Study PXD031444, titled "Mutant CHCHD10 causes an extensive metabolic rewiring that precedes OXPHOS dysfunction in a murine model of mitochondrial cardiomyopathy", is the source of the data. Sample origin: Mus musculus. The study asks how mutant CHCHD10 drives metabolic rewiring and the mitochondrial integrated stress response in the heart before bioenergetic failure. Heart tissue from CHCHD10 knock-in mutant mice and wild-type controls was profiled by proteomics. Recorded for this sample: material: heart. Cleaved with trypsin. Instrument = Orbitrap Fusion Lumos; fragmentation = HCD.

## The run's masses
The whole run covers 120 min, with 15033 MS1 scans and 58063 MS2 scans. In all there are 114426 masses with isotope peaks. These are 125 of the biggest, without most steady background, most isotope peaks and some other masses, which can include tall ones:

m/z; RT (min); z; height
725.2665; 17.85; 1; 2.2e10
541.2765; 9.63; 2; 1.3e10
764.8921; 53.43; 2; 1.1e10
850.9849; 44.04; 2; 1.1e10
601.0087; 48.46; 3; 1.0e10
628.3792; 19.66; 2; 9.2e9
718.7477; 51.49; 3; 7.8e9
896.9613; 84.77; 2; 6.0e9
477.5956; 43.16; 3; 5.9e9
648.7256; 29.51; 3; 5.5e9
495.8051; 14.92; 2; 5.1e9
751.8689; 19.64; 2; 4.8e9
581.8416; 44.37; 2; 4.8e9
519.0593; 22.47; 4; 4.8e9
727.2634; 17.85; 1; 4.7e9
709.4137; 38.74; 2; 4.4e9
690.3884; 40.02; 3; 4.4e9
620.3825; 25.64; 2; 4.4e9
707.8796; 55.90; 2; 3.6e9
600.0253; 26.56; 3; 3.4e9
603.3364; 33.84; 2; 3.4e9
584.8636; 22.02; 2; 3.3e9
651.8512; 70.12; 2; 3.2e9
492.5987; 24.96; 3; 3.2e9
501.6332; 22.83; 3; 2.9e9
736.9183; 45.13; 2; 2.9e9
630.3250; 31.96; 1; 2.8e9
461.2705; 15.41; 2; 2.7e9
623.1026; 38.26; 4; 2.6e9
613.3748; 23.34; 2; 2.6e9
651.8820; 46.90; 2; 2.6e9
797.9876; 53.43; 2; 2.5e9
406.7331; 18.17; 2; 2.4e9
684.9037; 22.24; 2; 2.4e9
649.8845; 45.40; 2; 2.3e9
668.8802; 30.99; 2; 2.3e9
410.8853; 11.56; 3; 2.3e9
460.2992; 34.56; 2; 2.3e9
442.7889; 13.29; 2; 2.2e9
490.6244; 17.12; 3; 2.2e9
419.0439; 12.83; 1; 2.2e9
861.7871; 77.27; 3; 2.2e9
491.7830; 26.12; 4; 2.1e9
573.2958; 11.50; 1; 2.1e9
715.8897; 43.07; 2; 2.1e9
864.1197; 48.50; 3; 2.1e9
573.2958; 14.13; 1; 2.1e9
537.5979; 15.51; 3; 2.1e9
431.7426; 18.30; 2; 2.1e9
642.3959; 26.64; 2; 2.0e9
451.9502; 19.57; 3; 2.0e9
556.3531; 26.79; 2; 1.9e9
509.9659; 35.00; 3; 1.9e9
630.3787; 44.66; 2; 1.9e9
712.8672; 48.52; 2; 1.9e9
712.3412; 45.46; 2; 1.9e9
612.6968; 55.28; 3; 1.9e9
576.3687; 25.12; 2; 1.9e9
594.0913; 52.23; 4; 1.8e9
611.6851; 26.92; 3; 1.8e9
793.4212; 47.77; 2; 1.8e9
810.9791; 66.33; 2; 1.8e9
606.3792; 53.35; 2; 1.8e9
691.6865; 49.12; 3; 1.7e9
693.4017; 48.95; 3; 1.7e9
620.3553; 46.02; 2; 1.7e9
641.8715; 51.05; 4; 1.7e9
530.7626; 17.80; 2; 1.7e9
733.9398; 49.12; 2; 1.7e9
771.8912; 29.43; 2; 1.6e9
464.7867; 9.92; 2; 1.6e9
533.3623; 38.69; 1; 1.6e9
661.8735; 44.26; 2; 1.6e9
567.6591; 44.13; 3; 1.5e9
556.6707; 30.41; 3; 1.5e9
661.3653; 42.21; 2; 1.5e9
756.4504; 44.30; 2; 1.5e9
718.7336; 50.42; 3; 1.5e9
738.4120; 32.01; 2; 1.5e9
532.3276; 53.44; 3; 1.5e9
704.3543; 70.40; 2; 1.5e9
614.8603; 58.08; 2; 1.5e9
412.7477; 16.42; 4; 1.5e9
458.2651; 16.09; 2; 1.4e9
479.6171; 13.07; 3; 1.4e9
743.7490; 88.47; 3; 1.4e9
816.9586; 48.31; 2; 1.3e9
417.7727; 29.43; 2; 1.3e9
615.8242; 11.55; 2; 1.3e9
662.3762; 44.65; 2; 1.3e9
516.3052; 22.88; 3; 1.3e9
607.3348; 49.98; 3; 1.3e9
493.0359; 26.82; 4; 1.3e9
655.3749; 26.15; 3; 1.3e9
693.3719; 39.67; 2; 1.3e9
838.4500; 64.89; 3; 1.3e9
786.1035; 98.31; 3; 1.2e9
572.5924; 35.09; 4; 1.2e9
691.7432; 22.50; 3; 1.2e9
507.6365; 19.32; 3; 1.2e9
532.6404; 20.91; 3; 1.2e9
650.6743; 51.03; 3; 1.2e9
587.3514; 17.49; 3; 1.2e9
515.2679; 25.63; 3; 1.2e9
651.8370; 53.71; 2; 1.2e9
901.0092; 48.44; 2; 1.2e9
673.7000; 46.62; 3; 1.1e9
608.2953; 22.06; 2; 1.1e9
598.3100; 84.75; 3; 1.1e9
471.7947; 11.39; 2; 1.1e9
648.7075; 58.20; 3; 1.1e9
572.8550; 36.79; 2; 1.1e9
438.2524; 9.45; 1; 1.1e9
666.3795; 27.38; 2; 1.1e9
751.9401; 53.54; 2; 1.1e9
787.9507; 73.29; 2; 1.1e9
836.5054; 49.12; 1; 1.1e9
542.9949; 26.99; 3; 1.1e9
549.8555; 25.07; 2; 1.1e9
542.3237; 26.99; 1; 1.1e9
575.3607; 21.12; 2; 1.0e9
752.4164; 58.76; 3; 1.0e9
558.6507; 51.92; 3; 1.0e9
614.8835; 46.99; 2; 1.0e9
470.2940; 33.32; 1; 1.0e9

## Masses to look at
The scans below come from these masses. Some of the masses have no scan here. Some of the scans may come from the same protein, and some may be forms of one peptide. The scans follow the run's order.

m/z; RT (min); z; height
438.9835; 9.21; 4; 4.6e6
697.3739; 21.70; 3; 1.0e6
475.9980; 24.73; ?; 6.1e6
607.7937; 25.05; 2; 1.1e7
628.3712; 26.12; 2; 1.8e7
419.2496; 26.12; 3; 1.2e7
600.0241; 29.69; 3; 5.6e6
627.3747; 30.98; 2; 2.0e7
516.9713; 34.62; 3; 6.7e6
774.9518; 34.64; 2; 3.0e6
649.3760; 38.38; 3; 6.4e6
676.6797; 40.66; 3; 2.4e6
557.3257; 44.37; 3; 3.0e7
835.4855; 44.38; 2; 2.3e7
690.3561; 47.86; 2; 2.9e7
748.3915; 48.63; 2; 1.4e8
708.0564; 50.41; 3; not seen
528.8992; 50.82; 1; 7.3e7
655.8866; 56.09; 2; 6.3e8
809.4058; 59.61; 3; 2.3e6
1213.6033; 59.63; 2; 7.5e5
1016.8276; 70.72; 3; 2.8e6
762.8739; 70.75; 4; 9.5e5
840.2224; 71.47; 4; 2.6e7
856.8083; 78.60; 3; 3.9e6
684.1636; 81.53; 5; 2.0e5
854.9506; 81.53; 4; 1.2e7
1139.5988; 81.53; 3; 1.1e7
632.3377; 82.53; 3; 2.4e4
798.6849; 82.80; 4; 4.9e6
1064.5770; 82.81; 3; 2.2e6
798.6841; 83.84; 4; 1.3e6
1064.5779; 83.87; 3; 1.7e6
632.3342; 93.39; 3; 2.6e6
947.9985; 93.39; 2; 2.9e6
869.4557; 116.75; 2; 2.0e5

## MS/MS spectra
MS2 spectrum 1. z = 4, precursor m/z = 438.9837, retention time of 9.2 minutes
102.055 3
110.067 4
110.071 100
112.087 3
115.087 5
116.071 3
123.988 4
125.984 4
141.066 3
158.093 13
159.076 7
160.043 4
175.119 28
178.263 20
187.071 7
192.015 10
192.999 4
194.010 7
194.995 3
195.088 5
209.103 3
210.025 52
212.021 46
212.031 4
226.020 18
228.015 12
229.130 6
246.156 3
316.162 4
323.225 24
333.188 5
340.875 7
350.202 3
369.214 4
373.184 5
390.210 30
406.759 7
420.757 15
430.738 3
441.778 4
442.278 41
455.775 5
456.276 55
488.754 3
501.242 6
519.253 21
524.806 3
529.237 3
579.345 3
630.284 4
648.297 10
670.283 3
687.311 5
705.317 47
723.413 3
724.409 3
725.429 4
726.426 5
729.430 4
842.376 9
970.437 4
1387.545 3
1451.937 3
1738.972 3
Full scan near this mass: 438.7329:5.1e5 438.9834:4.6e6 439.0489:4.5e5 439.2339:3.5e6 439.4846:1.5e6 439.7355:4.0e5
Peak annotations: none made
Interpretation: no reliable match

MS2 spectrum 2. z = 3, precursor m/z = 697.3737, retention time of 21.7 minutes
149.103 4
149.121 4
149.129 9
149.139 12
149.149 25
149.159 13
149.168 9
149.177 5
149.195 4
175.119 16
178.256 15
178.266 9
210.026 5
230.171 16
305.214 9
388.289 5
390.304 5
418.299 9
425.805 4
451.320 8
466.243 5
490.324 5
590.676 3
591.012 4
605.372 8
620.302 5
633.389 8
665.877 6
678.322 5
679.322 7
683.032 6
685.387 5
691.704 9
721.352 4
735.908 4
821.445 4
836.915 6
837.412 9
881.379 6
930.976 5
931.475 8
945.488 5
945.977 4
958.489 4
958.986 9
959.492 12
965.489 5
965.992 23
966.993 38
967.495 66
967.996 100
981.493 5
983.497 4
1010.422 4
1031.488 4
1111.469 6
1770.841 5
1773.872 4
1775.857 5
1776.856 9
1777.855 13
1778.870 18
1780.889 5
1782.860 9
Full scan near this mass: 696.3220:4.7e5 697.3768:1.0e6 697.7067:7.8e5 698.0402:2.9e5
Peak annotations: 175.119 y1, 620.302 y5, 721.352 y6, 881.379 y7, 1010.422 y8, 1111.469 y9, 836.915 y11++, 418.299 b1, 425.805 b2++, 490.324 b3++, 605.372 b5++, 685.387 b6++, 735.908 b7++, 821.445 b9-NH3++, 390.304 a1, 691.704 precursor-NH3+++, 305.214 whole tag, 837.412 y11++ M+1
Interpretation: [TMTpro]-IK[TMTpro]ETEC[Carbamidomethyl]TSTQER
Conf.: 99%
Next best: n/a

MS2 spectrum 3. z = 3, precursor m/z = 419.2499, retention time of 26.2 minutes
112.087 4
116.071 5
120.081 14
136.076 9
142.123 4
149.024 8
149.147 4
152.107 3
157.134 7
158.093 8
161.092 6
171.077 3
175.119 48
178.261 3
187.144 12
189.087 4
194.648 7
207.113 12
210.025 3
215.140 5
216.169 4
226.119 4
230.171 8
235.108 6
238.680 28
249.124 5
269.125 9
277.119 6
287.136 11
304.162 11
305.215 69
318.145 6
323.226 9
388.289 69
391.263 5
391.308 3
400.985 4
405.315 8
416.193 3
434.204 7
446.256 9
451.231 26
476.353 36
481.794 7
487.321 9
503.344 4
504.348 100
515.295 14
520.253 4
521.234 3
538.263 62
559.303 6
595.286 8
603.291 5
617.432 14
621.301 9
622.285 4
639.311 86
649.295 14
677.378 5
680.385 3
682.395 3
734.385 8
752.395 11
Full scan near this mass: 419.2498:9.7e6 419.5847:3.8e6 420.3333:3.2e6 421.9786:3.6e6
Peak annotations: 175.119 y1, 304.162 y2, 451.231 y3, 226.119 y3++, 538.263 y4, 639.311 y5, 752.395 y6, 504.348 b2, 617.432 b3, 158.093 y1-NH3, 287.136 y2-NH3, 434.204 y3-NH3, 520.253 y4-H2O, 521.234 y4-NH3, 621.301 y5-H2O, 622.285 y5-NH3, 734.385 y6-H2O, 487.321 b2-NH3, 405.315 a1, 476.353 a2, 161.092 int. TS-CO, 171.077 int. TS-H2O, 187.144 int. LT-CO, 189.087 int. TS, 207.113 int. SF-CO, 215.140 int. LT, 235.108 int. SF, 249.124 int. FE-CO, 277.119 int. FE, 112.087 Imm-R-NH3, 120.081 Imm-F, 305.215 whole tag
Interpretation: K[TMTpro]ALTSFER
Conf.: 85%
Next best: [TMTpro]-KALTSFER (prob. 10%)
Too few site-determining ions to place the modification firmly.

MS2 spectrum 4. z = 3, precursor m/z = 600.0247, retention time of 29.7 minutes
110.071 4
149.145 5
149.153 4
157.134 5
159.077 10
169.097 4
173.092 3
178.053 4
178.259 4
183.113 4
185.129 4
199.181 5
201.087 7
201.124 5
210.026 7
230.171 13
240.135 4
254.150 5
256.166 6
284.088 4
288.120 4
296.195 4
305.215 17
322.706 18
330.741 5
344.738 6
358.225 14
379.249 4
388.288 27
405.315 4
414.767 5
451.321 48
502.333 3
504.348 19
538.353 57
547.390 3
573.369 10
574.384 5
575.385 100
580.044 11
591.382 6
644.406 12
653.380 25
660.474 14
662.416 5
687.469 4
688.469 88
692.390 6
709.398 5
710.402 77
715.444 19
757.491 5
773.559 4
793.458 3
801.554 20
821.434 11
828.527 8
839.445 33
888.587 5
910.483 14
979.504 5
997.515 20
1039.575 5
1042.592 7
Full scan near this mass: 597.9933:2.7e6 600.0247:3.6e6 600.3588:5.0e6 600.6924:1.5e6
Peak annotations: 451.321 y1, 538.353 y2, 653.380 y3, 710.402 y4, 839.445 y5, 910.483 y6, 997.515 y7, 504.348 b2, 575.385 b3, 688.469 b4, 344.738 b4++, 801.554 b5, 888.587 b6, 692.390 y4-H2O, 821.434 y5-H2O, 979.504 y7-H2O, 405.315 a1, 547.390 a3, 660.474 a4, 773.559 a5, 157.134 int. AI-CO, 159.077 int. SA, 173.092 int. AE-CO, 183.113 int. IS-H2O, 185.129 int. AI, 201.087 int. AE, 201.124 int. IS, 256.166 int. AAI, 288.120 int. SAE, 305.215 whole tag
Interpretation: K[TMTpro]AAIISAEGDSK[TMTpro]
Conf.: 90%
Next best: [TMTpro]-KAAIISAEGDSK[TMTpro] (prob. 10%)
Too few site-determining ions to place the modification firmly.

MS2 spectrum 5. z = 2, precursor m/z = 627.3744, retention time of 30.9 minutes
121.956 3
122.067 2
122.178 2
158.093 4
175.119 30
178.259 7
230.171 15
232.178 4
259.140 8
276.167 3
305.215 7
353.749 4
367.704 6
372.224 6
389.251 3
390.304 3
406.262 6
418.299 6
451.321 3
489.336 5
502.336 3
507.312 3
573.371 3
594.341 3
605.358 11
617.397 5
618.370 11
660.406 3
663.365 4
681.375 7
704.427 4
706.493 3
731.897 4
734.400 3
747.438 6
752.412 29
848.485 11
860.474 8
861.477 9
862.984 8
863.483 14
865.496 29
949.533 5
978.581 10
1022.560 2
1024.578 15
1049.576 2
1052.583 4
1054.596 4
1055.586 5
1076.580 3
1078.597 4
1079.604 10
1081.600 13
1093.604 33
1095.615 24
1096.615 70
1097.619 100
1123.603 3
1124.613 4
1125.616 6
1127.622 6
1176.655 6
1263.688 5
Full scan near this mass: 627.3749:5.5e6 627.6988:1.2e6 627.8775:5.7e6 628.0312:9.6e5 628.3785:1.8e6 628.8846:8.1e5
Peak annotations: 175.119 y1, 276.167 y2, 389.251 y3, 502.336 y4, 573.371 y5, 660.406 y6, 747.438 y7, 848.485 y8, 406.262 b1, 507.312 b2, 594.341 b3, 681.375 b4, 752.412 b5, 865.496 b6, 978.581 b7, 158.093 y1-NH3, 259.140 y2-NH3, 372.224 y3-NH3, 663.365 b4-H2O, 734.400 b5-H2O, 618.370 precursor-H2O++, 305.215 whole tag
Interpretation: [TMTpro]-TTSSALLTR
Conf.: 99%
Next best: n/a

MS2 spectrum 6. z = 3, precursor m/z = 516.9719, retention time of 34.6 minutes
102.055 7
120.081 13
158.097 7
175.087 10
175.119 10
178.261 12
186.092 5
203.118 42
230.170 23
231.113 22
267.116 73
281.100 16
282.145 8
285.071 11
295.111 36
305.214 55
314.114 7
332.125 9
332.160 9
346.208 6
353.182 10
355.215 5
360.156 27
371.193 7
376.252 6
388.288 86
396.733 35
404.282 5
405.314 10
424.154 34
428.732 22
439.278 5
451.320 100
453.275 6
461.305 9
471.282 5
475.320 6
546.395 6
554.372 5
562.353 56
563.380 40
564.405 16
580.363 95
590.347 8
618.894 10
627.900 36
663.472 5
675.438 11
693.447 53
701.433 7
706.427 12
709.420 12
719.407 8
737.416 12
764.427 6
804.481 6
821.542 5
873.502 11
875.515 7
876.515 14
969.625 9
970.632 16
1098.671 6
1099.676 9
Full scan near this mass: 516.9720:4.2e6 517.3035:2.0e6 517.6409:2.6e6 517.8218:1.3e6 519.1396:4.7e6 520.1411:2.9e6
Peak annotations: 451.320 y1, 580.363 y2, 693.447 y3, 563.380 y4++, 627.900 y5++, 701.433 y6++, 295.111 b2, 424.154 b3, 428.732 b4++, 562.353 y2-H2O, 675.438 y3-H2O, 554.372 y4-H2O++, 618.894 y5-H2O++, 231.113 b2-CH4SO, 360.156 b3-CH4SO, 267.116 a2, 546.395 int. K[TMTpro]L, 709.420 int. FEK[TMTpro], 804.481 int. EK[TMTpro]LE, 102.055 Imm-E, 120.081 Imm-F, 305.214 whole tag
Interpretation: M[Oxidation]FEK[TMTpro]LEK[TMTpro]
Conf.: 99%
Next best: n/a

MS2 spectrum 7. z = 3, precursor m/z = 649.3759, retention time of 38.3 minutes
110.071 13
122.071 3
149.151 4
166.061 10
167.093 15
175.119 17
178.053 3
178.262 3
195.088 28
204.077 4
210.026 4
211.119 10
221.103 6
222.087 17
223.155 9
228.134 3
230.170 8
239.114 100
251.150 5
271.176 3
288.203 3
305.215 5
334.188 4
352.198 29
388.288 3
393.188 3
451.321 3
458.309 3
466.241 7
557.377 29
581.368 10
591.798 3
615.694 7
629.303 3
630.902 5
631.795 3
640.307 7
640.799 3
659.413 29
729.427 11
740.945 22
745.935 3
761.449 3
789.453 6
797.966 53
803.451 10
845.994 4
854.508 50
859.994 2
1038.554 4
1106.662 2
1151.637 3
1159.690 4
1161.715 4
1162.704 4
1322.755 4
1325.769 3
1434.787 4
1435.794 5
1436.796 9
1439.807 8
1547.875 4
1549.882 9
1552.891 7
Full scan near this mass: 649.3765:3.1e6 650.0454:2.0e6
Peak annotations: 175.119 y1, 288.203 y2, 458.309 y4, 557.377 y5, 729.427 y7, 581.368 y8++, 630.902 y9++, 659.413 y10++, 740.945 y11++, 797.966 y12++, 854.508 y13++, 615.694 y14+++, 239.114 b2, 352.198 b3, 466.241 b4, 629.303 b5, 271.176 y2-NH3, 789.453 y12-NH3++, 845.994 y13-NH3++, 221.103 b2-H2O, 334.188 b3-H2O, 211.119 a2, 223.155 int. HI-CO, 228.134 int. IN, 251.150 int. HI, 110.071 Imm-H, 305.215 whole tag
Interpretation: THINYGVK[TMTpro]GDVAVIR
Conf.: 99%
Next best: n/a

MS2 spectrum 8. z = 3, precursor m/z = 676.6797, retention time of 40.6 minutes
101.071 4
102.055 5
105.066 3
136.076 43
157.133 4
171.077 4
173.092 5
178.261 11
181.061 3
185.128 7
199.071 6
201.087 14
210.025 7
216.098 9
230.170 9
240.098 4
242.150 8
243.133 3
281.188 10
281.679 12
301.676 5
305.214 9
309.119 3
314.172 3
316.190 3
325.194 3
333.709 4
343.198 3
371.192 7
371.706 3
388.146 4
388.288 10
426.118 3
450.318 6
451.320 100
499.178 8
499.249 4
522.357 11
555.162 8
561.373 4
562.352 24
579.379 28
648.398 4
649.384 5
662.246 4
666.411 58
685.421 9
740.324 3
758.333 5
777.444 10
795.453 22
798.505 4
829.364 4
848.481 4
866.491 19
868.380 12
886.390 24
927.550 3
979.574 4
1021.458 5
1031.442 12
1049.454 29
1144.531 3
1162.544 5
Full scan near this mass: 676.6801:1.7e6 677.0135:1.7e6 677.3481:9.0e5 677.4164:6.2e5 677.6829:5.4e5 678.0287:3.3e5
Peak annotations: 451.320 y1, 579.379 y2, 666.411 y3, 333.709 y3++, 795.453 y4, 866.491 y5, 979.574 y6, 242.150 b3, 371.192 b4, 499.249 b5, 758.333 b8, 829.364 b9, 886.390 b10, 1049.454 b11, 1162.544 b12, 562.352 y2-NH3, 281.679 y2-NH3++, 648.398 y3-H2O, 649.384 y3-NH3, 325.194 y3-NH3++, 777.444 y4-H2O, 848.481 y5-H2O, 740.324 b8-H2O, 868.380 b10-H2O, 1031.442 b11-H2O, 1144.531 b12-H2O, 101.071 a2, 343.198 a4, 1021.458 a11, 157.133 int. LA-CO, 173.092 int. AE-CO, 185.128 int. LA, 201.087 int. AE, 216.098 int. SQ, 243.133 int. LE, 314.172 int. LAE, 388.146 int. QGSD, 102.055 Imm-E, 136.076 Imm-Y, 305.214 whole tag
Interpretation: AGLEQGSDAGYLAESQK[TMTpro]
Conf.: 99%
Next best: n/a

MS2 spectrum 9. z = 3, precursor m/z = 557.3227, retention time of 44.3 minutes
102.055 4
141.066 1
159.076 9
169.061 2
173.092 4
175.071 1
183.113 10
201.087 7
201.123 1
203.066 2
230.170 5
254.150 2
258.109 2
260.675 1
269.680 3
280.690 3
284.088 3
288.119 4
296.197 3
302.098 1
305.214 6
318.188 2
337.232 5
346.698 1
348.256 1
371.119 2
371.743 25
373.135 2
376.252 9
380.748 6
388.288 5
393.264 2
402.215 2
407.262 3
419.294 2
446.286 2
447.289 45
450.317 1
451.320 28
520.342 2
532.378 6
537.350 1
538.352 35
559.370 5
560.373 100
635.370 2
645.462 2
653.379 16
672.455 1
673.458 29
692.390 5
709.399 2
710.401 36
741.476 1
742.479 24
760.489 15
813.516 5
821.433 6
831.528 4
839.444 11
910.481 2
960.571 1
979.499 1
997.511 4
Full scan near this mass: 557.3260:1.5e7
Against scan 4, the neutral mass is about 128.11 Da lighter. Recurring here: that scan's y1, y2, y3, y4, y5, y6 and y7. Shifted by that mass: that scan's b2 to 376.252 (b1 here), b3 to 447.289 (b2 here), b4 to 560.373 (b3 here), b5 to 673.458 (b4 here), b6 to 760.489 (b5 here).
Peak annotations: 451.320 y1, 538.352 y2, 269.680 y2++, 653.379 y3, 710.401 y4, 839.444 y5, 910.481 y6, 997.511 y7, 376.252 b1, 447.289 b2, 560.373 b3, 673.458 b4, 760.489 b5, 831.528 b6, 960.571 b7, 520.342 y2-H2O, 260.675 y2-H2O++, 635.370 y3-H2O, 318.188 y3-H2O++, 692.390 y4-H2O, 346.698 y4-H2O++, 821.433 y5-H2O, 979.499 y7-H2O, 742.479 b5-H2O, 813.516 b6-H2O, 348.256 a1, 419.294 a2, 532.378 a3, 645.462 a4, 141.066 int. SA-H2O, 159.076 int. SA, 173.092 int. AE-CO, 175.071 int. DS-CO, 183.113 int. IS-H2O, 201.087 int. AE, 201.123 int. IS, 203.066 int. DS, 258.109 int. AEG, 284.088 int. EGD-H2O, 288.119 int. SAE, 302.098 int. EGD, 373.135 int. AEGD, 102.055 Imm-E, 305.214 whole tag
Interpretation: [TMTpro]-AAIISAEGDSK[TMTpro]
Conf.: 90%
Next best: n/a

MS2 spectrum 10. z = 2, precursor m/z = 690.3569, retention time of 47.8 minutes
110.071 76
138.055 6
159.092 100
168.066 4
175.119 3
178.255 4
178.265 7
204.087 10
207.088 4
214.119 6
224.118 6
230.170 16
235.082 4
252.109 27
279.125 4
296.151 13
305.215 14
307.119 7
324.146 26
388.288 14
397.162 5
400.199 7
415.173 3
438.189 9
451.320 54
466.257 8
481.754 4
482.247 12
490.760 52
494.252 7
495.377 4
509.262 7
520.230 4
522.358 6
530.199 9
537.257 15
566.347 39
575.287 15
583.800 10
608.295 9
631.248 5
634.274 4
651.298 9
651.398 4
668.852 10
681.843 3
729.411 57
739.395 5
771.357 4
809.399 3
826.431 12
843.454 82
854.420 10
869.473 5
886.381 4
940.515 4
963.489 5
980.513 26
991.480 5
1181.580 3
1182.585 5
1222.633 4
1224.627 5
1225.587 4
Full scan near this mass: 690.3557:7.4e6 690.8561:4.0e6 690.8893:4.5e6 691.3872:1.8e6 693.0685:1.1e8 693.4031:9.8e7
Peak annotations: none made
Interpretation: unidentified

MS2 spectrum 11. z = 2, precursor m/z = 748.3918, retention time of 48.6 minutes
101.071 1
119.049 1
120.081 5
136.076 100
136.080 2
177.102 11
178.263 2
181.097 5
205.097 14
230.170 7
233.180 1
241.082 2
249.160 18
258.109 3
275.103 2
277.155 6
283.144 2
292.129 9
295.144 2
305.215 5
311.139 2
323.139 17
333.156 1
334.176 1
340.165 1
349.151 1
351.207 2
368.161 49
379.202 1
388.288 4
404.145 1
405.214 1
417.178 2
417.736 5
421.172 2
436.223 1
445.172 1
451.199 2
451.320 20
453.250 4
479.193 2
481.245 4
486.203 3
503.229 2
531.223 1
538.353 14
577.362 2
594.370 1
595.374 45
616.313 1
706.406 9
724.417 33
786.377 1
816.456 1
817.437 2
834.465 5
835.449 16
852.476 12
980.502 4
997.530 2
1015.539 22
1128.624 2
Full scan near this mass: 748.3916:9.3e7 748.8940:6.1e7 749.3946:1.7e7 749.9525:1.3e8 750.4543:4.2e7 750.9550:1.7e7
Peak annotations: 451.320 y1, 538.353 y2, 595.374 y3, 724.417 y4, 852.476 y5, 1015.539 y6, 1128.624 y7, 205.097 b2, 368.161 b3, 481.245 b4, 577.362 y3-H2O, 706.406 y4-H2O, 834.465 y5-H2O, 835.449 y5-NH3, 417.736 y5-H2O++, 997.530 y6-H2O, 177.102 a2, 340.165 a3, 453.250 a4, 249.160 int. YI-CO, 258.109 int. QE, 277.155 int. YI, 283.144 int. FY-CO, 292.129 int. YQ, 311.139 int. FY, 405.214 int. IYQ, 421.172 int. YQE, 101.071 Imm-Q, 120.081 Imm-F, 136.076 Imm-Y, 305.215 whole tag
Interpretation: GFYIYQEGSK[TMTpro]
Conf.: 99%
Next best: n/a

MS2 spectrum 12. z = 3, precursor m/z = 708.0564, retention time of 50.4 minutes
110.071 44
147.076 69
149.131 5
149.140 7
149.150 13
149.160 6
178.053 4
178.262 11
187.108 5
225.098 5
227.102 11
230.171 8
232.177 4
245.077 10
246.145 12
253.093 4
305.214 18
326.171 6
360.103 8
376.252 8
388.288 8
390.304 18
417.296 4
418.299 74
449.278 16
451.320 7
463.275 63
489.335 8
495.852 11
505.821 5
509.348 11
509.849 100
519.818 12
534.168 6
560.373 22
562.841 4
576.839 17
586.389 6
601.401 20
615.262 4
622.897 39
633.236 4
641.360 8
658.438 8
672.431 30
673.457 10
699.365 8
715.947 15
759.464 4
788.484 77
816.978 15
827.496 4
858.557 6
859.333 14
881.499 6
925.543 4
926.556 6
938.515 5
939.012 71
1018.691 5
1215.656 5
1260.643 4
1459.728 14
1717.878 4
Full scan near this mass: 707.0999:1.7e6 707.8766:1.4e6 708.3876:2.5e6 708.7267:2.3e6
Peak annotations: 147.076 y1, 246.145 y2, 418.299 b1, 586.389 b3, 1018.691 b4, 509.849 b4++, 622.897 b6++, 672.431 b7++, 715.947 b8++, 759.464 b9++, 816.978 b10++, 881.499 b11++, 939.012 b12++, 390.304 a1, 187.108 int. VS, 227.102 int. PE, 245.077 int. DE, 326.171 int. PEV, 360.103 int. DED, 601.401 int. PAK[TMTpro], 615.262 int. PEVSSD, 827.496 int. PAK[TMTpro]PE, 305.214 whole tag
Interpretation: [TMTpro]-LPAK[TMTpro]PEVSSDEDVQ
Conf.: 99%
Next best: n/a

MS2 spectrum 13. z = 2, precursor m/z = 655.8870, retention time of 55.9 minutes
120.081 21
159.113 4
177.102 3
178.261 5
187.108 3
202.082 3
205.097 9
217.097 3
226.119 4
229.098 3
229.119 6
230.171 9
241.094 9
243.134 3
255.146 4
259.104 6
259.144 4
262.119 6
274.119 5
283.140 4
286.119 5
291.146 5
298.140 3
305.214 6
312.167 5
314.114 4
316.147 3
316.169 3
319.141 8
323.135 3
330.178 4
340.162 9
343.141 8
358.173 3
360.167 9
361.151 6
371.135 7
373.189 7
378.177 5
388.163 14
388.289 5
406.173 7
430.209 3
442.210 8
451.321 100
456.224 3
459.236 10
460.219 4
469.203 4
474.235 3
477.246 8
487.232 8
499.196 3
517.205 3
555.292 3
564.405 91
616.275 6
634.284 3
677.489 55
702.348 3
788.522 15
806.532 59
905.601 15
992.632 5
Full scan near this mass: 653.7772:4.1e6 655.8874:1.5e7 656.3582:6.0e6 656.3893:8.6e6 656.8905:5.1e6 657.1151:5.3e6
Peak annotations: 451.321 y1, 564.405 y2, 677.489 y3, 806.532 y4, 905.601 y5, 992.632 y6, 205.097 b2, 262.119 b3, 319.141 b4, 406.173 b5, 634.284 b7, 788.522 y4-H2O, 388.163 b5-H2O, 487.232 b6-H2O, 616.275 b7-H2O, 177.102 a2, 291.146 a4, 378.177 a5, 159.113 int. SV-CO, 187.108 int. SV, 202.082 int. GGS, 229.119 int. VE, 243.134 int. EL, 259.104 int. GGGS, 120.081 Imm-F, 305.214 whole tag
Interpretation: FGGGSVELLK[TMTpro]
Conf.: 99%
Next best: n/a

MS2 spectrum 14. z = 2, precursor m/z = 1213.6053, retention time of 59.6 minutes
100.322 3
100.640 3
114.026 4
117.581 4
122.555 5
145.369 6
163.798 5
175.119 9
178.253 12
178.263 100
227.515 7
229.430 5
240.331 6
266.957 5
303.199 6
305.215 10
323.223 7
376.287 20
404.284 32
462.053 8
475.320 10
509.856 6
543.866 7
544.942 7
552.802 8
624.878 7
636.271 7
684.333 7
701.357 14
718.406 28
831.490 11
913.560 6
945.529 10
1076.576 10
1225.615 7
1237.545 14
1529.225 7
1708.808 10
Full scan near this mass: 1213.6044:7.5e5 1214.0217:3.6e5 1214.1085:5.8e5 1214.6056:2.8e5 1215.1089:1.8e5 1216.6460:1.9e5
Peak annotations: 175.119 y1, 701.357 y6, 1237.545 y11, 1708.808 y15, 404.284 b1, 475.320 b2, 718.406 b5, 831.490 b6, 945.529 b7, 1076.576 b8, 684.333 y6-NH3, 376.287 a1, 305.215 whole tag
Interpretation: [TMTpro]-VAGADINMLSSC[Carbamidomethyl]TTPQEATR
Conf.: 90%
Next best: n/a

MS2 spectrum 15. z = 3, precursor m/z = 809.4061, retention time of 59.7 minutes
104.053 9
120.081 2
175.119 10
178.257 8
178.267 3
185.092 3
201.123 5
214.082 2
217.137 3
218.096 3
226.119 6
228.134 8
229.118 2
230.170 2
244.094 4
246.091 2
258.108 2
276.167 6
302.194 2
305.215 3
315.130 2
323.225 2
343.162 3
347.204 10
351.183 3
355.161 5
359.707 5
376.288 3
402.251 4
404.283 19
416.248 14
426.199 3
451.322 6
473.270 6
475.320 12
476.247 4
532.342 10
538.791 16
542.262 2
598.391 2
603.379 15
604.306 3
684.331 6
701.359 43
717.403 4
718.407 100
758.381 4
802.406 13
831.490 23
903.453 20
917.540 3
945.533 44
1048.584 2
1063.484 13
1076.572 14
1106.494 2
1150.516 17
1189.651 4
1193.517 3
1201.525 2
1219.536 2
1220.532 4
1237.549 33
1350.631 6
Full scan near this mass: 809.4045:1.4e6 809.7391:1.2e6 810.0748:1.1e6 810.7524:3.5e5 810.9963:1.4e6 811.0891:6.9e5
Same neutral mass as scan 14, in a different charge state and at about the same time. The peaks in common include that scan's b2, b5, b6, b7, b8, y1, y6 and y11.
Peak annotations: 175.119 y1, 276.167 y2, 347.204 y3, 476.247 y4, 604.306 y5, 701.359 y6, 351.183 y6++, 802.406 y7, 903.453 y8, 1063.484 y9, 1150.516 y10, 1237.549 y11, 1350.631 y12, 404.283 b1, 475.320 b2, 532.342 b3, 603.379 b4, 718.407 b5, 831.490 b6, 945.533 b7, 1076.572 b8, 1189.651 b9, 684.331 y6-NH3, 1219.536 y11-H2O, 1220.532 y11-NH3, 376.288 a1, 917.540 a7, 1048.584 a8, 201.123 int. LS, 218.096 int. NM-CO, 226.119 int. PQ, 228.134 int. IN, 229.118 int. DI, 244.094 int. GAD, 246.091 int. NM, 258.108 int. QE, 315.130 int. AGAD, 343.162 int. DIN, 355.161 int. PQE, 426.199 int. PQEA, 104.053 Imm-M, 305.215 whole tag
Interpretation: [TMTpro]-VAGADINMLSSC[Carbamidomethyl]TTPQEATR
Conf.: 99%
Next best: n/a

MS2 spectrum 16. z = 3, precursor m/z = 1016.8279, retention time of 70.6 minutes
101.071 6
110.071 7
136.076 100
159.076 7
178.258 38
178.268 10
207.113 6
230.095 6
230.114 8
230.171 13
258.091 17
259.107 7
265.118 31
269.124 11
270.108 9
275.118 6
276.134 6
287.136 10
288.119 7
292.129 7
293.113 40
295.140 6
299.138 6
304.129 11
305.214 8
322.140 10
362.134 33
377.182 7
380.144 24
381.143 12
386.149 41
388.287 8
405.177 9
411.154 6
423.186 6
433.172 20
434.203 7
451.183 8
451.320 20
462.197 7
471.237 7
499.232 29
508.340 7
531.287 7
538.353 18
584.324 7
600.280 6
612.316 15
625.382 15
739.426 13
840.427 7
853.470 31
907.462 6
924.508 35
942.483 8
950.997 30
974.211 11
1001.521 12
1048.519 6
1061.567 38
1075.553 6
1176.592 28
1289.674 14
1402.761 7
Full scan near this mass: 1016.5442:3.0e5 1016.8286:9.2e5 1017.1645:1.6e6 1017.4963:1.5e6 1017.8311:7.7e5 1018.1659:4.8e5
Peak annotations: 451.320 y1, 538.353 y2, 625.382 y3, 739.426 y4, 853.470 y5, 924.508 y6, 1061.567 y7, 531.287 y7++, 1176.592 y8, 1289.674 y9, 1402.761 y10, 950.997 y14++, 1001.521 y15++, 293.113 b2, 380.144 b3, 451.183 b4, 942.483 y14-NH3++, 362.134 b3-H2O, 433.172 b4-H2O, 265.118 a2, 423.186 a4, 159.076 int. SA, 230.095 int. PC[Carbamidomethyl]-CO, 230.114 int. TQ, 258.091 int. PC[Carbamidomethyl], 269.124 int. GTQ-H2O, 270.108 int. ESA-H2O, 276.134 int. QF, 287.136 int. GTQ, 288.119 int. ESA, 292.129 int. AYG, 304.129 int. SAY-H2O, 322.140 int. SAY, 377.182 int. TQF, 386.149 int. PC[Carbamidomethyl]Q, 434.203 int. GTQF, 499.232 int. PC[Carbamidomethyl]QL, 612.316 int. PC[Carbamidomethyl]QLL, 101.071 Imm-Q, 110.071 Imm-H, 136.076 Imm-Y, 305.214 whole tag
Interpretation: YESAYGTQFTPC[Carbamidomethyl]QLLLDHANNSSK[TMTpro]
Conf.: 99%
Next best: n/a

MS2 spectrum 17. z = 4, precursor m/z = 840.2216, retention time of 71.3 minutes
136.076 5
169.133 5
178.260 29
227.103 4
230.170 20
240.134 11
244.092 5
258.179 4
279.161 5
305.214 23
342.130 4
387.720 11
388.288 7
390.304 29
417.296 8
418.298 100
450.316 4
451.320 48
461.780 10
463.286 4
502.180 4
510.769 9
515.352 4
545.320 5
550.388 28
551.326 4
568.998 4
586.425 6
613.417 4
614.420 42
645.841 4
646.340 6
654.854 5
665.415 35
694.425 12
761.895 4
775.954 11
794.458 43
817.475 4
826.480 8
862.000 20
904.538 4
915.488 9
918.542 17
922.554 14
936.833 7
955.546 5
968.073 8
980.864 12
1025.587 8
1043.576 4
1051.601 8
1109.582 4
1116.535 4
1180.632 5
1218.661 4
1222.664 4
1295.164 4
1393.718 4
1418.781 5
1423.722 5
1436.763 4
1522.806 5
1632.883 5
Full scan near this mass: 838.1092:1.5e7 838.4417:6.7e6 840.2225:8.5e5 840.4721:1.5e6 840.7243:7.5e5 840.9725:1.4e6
Peak annotations: none made
Interpretation: unidentified

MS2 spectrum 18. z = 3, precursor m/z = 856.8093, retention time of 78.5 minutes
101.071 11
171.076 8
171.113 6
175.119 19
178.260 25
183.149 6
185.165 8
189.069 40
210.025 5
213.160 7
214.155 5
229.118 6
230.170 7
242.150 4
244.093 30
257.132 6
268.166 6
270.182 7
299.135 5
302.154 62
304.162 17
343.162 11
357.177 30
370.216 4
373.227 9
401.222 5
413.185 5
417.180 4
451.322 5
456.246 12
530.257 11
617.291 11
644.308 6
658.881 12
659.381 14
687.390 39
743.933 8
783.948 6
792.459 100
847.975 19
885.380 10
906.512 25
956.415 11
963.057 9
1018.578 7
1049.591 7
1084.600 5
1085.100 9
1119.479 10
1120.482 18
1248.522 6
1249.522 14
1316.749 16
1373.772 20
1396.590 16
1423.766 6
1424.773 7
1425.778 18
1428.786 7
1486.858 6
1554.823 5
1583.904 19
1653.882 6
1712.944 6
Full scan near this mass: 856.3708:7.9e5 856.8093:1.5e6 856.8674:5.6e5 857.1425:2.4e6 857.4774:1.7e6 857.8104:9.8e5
Peak annotations: 175.119 y1, 304.162 y2, 530.257 y4, 617.291 y5, 1049.591 y6, 1316.749 y9, 658.881 y9++, 1373.772 y10, 687.390 y10++, 1486.858 y11, 743.933 y11++, 1583.904 y12, 792.459 y12++, 1712.944 y13, 906.512 y14++, 963.057 y15++, 1084.600 y17++, 189.069 b2, 302.154 b3, 401.222 b4, 644.308 b6, 783.948 y12-NH3++, 847.975 y13-H2O++, 1018.578 y16-NH3++, 373.227 a4, 171.113 int. GL, 185.165 int. LV-CO, 213.160 int. LV, 214.155 int. QL-CO, 229.118 int. VE, 242.150 int. QL, 244.093 int. DQ, 268.166 int. PLG, 270.182 int. GLV, 343.162 int. VDQ, 357.177 int. DQL, 456.246 int. LVDQ, 101.071 Imm-Q, 659.381 y9++ M+1, 1085.100 y17++ M+1
Interpretation: MGLVDQLVEPLGPGIK[TMTpro]SPEER
Conf.: 99%
Next best: n/a

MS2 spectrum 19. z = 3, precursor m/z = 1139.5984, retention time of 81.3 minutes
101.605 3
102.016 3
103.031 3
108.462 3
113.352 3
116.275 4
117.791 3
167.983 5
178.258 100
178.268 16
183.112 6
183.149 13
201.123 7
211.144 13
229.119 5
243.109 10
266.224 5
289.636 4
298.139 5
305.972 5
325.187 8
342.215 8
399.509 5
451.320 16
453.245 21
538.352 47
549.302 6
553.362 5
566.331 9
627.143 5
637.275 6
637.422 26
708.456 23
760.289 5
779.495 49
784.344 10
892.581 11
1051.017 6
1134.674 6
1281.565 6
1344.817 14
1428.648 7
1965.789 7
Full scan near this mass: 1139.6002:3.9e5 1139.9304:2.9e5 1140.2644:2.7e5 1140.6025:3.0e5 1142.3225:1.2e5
Peak annotations: 451.320 y1, 538.352 y2, 637.422 y3, 708.456 y4, 779.495 y5, 892.581 y6, 1134.674 y8, 1344.817 y10, 229.119 b2, 1428.648 b12, 201.123 a2, 183.149 int. LP-CO, 211.144 int. LP, 243.109 int. NQ, 325.187 int. PIN, 453.245 int. PINQ, 566.331 int. PINQI, 637.275 int. PEHC[Carbamidomethyl]I, 784.344 int. PEHC[Carbamidomethyl]IF
Interpretation: EVESVTPEHC[Carbamidomethyl]IFASNTSALPINQIAAVSK[TMTpro]
Conf.: 90%
Next best: n/a

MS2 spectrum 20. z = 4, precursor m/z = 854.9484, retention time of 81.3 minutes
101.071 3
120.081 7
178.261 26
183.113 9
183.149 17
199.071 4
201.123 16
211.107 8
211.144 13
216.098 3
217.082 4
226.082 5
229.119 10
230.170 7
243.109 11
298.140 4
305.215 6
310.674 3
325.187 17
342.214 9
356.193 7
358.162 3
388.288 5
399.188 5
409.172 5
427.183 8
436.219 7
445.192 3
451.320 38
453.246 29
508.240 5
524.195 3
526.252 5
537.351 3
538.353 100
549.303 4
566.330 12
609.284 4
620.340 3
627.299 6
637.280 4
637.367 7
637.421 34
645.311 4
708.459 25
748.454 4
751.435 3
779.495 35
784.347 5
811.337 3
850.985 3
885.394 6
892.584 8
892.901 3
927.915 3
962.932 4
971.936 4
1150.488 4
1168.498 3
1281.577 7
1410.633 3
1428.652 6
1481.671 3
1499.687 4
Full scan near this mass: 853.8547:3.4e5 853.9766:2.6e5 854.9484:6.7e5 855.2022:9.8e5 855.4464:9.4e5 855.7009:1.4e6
The same neutral mass as scan 19, at another charge and at about the same time. The peaks in common include that scan's b2, b12, y1, y2, y3, y4, y5 and y6.
Peak annotations: 451.320 y1, 538.353 y2, 637.421 y3, 708.459 y4, 779.495 y5, 892.584 y6, 229.119 b2, 358.162 b3, 445.192 b4, 645.311 b6, 1168.498 b10, 1281.577 b11, 1428.652 b12, 1499.687 b13, 211.107 b2-H2O, 427.183 b4-H2O, 526.252 b5-H2O, 627.299 b6-H2O, 1150.488 b10-H2O, 1410.633 b12-H2O, 1481.671 b13-H2O, 892.901 b16-NH3++, 971.936 b18-NH3++, 201.123 a2, 183.149 int. LP-CO, 199.071 int. ES-H2O, 211.144 int. LP, 216.098 int. NT, 217.082 int. ES, 243.109 int. NQ, 325.187 int. PIN, 356.193 int. INQ, 453.246 int. PINQ, 524.195 int. PEHC[Carbamidomethyl], 566.330 int. PINQI, 637.280 int. PEHC[Carbamidomethyl]I, 637.367 int. PINQIA, 784.347 int. PEHC[Carbamidomethyl]IF, 101.071 Imm-Q, 120.081 Imm-F, 305.215 whole tag
Interpretation: EVESVTPEHC[Carbamidomethyl]IFASNTSALPINQIAAVSK[TMTpro]
Conf.: 99%
Next best: n/a

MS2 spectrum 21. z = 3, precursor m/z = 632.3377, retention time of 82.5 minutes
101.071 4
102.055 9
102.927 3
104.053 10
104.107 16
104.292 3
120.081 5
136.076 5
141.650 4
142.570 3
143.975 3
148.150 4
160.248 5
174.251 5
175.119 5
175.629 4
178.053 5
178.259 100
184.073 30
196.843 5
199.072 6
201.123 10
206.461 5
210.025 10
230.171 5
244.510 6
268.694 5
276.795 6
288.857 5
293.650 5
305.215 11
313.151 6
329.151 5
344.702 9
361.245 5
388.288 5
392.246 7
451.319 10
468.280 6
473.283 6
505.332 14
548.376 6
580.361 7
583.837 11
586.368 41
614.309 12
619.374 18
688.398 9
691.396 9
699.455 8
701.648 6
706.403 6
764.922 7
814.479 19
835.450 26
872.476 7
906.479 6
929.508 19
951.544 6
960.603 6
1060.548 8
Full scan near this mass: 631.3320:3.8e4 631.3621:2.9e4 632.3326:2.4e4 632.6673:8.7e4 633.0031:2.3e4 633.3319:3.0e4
Peak annotations: 175.119 y1, 473.283 y4, 586.368 y5, 699.455 y6, 814.479 y7, 929.508 y8, 1060.548 y9, 392.246 b1, 505.332 b2, 619.374 b3, 706.403 b4, 835.450 b5, 688.398 b4-H2O, 102.055 Imm-E, 104.053 Imm-M, 305.215 whole tag
Interpretation: [TMTpro]-SLNSEMDN[Deamidated]ILANLR
Conf.: 99%
Next best: n/a

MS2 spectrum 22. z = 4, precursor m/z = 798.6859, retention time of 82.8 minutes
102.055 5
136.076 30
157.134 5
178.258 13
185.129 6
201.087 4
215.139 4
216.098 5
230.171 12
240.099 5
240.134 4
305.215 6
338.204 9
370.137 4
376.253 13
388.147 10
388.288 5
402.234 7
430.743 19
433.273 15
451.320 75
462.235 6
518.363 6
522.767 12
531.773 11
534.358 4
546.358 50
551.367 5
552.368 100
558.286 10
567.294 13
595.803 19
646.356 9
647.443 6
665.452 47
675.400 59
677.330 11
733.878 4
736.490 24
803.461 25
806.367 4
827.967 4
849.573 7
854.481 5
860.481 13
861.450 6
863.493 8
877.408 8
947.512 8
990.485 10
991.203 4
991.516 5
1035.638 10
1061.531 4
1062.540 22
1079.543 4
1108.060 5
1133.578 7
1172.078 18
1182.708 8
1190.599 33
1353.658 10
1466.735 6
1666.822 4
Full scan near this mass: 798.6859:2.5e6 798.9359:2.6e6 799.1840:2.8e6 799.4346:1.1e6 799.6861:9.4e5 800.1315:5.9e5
Peak annotations: 451.320 y1, 552.368 y2, 665.452 y3, 736.490 y4, 849.573 y5, 1035.638 y7, 1182.708 y8, 1172.078 b20++, 534.358 y2-H2O, 647.443 y3-H2O, 388.147 int. QGSD, 102.055 Imm-E, 136.076 Imm-Y, 305.215 whole tag
Interpretation: AGLEQGSDAGYLAESQK[TMTpro]FGELALTK[TMTpro]
Conf.: 90%
Next best: n/a

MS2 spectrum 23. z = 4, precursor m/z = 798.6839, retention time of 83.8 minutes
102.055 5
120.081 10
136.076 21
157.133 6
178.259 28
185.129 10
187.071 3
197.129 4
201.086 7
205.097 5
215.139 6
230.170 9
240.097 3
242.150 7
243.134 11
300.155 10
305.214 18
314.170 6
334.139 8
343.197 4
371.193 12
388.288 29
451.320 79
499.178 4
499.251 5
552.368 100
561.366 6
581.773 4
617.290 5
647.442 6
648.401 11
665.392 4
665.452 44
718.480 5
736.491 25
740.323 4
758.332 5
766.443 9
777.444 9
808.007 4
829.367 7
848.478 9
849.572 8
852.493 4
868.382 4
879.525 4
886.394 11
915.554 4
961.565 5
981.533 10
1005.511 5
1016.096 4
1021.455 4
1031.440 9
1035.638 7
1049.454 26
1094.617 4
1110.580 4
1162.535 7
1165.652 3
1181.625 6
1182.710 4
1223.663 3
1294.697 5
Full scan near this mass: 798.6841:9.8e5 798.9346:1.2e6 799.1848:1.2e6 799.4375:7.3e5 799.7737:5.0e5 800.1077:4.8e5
Same precursor as scan 22. The peaks in common include that scan's y1, y2, y3, y4, y5, y7 and y8.
Peak annotations: 451.320 y1, 552.368 y2, 665.452 y3, 736.491 y4, 849.572 y5, 1035.638 y7, 1182.710 y8, 808.007 y9++, 915.554 y11++, 242.150 b3, 371.193 b4, 499.251 b5, 758.332 b8, 829.367 b9, 886.394 b10, 1049.454 b11, 1162.535 b12, 1005.511 b17++, 647.442 y3-H2O, 718.480 y4-H2O, 740.323 b8-H2O, 868.382 b10-H2O, 1031.440 b11-H2O, 343.197 a4, 1021.455 a11, 157.133 int. LA-CO, 185.129 int. LA, 187.071 int. DA, 197.129 int. LT-H2O, 201.086 int. AE, 205.097 int. FG, 215.139 int. LT, 243.134 int. LE, 300.155 int. GLE, 314.170 int. LAE, 334.139 int. FGE, 561.366 int. QK[TMTpro], 648.401 int. SQK[TMTpro], 766.443 int. K[TMTpro]FGE, 777.444 int. ESQK[TMTpro], 102.055 Imm-E, 120.081 Imm-F, 136.076 Imm-Y, 305.214 whole tag
Interpretation: AGLEQGSDAGYLAESQK[TMTpro]FGELALTK[TMTpro]
Conf.: 99%
Next best: n/a

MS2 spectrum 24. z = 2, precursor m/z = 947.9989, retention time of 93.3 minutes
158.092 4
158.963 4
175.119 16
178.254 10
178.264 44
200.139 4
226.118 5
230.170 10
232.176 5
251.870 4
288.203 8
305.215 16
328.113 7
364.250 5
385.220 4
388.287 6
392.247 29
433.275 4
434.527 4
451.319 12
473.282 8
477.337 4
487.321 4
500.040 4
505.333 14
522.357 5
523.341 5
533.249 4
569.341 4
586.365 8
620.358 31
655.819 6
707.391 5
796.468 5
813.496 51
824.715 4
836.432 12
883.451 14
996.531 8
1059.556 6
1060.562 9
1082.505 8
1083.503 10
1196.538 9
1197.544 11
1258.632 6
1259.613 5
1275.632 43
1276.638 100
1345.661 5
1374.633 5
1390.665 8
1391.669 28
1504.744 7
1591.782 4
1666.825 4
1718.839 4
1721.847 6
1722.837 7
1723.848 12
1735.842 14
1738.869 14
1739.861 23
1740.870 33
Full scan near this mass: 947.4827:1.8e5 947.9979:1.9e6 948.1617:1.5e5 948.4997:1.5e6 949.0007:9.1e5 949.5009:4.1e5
Same neutral mass as scan 21, in a different charge state, but 11 min later. A modification may sit on another residue here, which would move the fragments between the two sites. Shared peaks include that scan's b1, b2, y1, y4 and y5.
Peak annotations: 175.119 y1, 288.203 y2, 473.282 y4, 586.365 y5, 813.496 y7, 1059.556 y9, 1275.632 y11, 1390.665 y12, 392.247 b1, 505.333 b2, 620.358 b3, 707.391 b4, 836.432 b5, 1082.505 b7, 1196.538 b8, 158.092 y1-NH3, 385.220 y3-NH3, 569.341 y5-NH3, 796.468 y7-NH3, 487.321 b2-H2O, 364.250 a1, 477.337 a2, 305.215 whole tag, 1083.503 b7 M+1, 1197.544 b8 M+1
Interpretation: [TMTpro]-SLN[Deamidated]SEMDNILANLR
Conf.: 99%
Next best: n/a

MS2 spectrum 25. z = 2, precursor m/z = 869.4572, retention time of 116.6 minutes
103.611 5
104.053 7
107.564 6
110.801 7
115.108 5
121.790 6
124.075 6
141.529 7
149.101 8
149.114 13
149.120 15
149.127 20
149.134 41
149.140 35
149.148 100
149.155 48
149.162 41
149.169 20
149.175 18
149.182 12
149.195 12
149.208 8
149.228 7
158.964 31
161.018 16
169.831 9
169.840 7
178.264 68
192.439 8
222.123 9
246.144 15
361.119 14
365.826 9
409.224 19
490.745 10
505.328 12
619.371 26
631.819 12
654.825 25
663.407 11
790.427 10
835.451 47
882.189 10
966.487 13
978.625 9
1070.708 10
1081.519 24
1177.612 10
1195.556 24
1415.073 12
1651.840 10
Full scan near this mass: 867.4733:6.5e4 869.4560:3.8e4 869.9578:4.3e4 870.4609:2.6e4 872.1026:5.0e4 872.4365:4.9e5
Relative to scan 21, this peptide measures about 157.09 Da lighter. The peaks in common include scan 21's b2, b3 and b5.
Peak annotations: 246.144 y2, 505.328 b2, 619.371 b3, 835.451 b5, 966.487 b6, 1081.519 b7, 1195.556 b8, 104.053 Imm-M
Interpretation: [TMTpro]-SLNSEMDNILANL
Conf.: 99%
Next best: n/a

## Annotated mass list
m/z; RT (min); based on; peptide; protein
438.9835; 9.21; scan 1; unknown; -
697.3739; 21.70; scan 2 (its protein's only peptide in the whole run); [TMTpro]-IK[TMTpro]ETEC[Carbamidomethyl]TSTQER; Ngp (rests on one peptide)
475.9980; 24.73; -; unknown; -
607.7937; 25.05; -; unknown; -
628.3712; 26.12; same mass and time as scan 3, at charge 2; K[TMTpro]ALTSFER (site uncertain); Hadha
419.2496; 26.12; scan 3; K[TMTpro]ALTSFER (site uncertain); Hadha
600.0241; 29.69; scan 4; K[TMTpro]AAIISAEGDSK[TMTpro] (site uncertain); Phb1
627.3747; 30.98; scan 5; [TMTpro]-TTSSALLTR; Hadha
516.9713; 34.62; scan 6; M[Oxidation]FEK[TMTpro]LEK[TMTpro]; Hadha
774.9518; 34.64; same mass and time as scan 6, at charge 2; M[Oxidation]FEK[TMTpro]LEK[TMTpro]; Hadha
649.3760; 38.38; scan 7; THINYGVK[TMTpro]GDVAVIR; Hadha
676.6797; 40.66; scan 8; AGLEQGSDAGYLAESQK[TMTpro]; Hadha
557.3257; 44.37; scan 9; [TMTpro]-AAIISAEGDSK[TMTpro]; Phb1
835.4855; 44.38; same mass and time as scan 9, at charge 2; [TMTpro]-AAIISAEGDSK[TMTpro]; Phb1
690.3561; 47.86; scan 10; unknown; -
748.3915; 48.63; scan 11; GFYIYQEGSK[TMTpro]; Hadha
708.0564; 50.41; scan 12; [TMTpro]-LPAK[TMTpro]PEVSSDEDVQ; Hadha
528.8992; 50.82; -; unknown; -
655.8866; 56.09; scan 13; FGGGSVELLK[TMTpro]; Hadha
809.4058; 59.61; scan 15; [TMTpro]-VAGADINMLSSC[Carbamidomethyl]TTPQEATR; Hadha
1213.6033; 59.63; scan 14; [TMTpro]-VAGADINMLSSC[Carbamidomethyl]TTPQEATR; Hadha
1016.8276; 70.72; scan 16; YESAYGTQFTPC[Carbamidomethyl]QLLLDHANNSSK[TMTpro]; Hadha
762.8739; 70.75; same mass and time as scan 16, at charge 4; YESAYGTQFTPC[Carbamidomethyl]QLLLDHANNSSK[TMTpro]; Hadha
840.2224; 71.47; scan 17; unknown; -
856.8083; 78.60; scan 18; MGLVDQLVEPLGPGIK[TMTpro]SPEER; Hadha
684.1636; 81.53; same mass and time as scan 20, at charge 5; EVESVTPEHC[Carbamidomethyl]IFASNTSALPINQIAAVSK[TMTpro]; Hadha
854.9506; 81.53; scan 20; EVESVTPEHC[Carbamidomethyl]IFASNTSALPINQIAAVSK[TMTpro]; Hadha
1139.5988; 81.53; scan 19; EVESVTPEHC[Carbamidomethyl]IFASNTSALPINQIAAVSK[TMTpro]; Hadha
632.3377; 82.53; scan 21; [TMTpro]-SLNSEMDN[Deamidated]ILANLR; Hadha
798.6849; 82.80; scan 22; AGLEQGSDAGYLAESQK[TMTpro]FGELALTK[TMTpro]; Hadha
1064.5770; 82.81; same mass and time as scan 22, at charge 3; AGLEQGSDAGYLAESQK[TMTpro]FGELALTK[TMTpro]; Hadha
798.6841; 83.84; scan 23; AGLEQGSDAGYLAESQK[TMTpro]FGELALTK[TMTpro]; Hadha
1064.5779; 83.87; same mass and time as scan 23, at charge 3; AGLEQGSDAGYLAESQK[TMTpro]FGELALTK[TMTpro]; Hadha
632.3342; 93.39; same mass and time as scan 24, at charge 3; [TMTpro]-SLN[Deamidated]SEMDNILANLR; Hadha
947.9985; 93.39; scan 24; [TMTpro]-SLN[Deamidated]SEMDNILANLR; Hadha
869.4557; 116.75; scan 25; [TMTpro]-SLNSEMDNILANL; Hadha

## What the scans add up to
- Scans 3, 5, 6, 7, 8, 11, 12, 13, 14, 15, 16, 18, 19, 20, 21, 22, 23, 24 and 25: 15 peptides of Trifunctional enzyme subunit alpha, mitochondrial (Hadha, Q8BMS1). These scans cover residues 30-53, 99-118, 126-132, 215-235, 310-334, 415-422, 461-489, 611-620, 635-644, 647-674 and 736-759 of its 763 residues.
- Scans 4 and 9: 2 peptides of Prohibitin 1 (Phb1, P67778). These scans cover residues 208-219 of its 272 residues.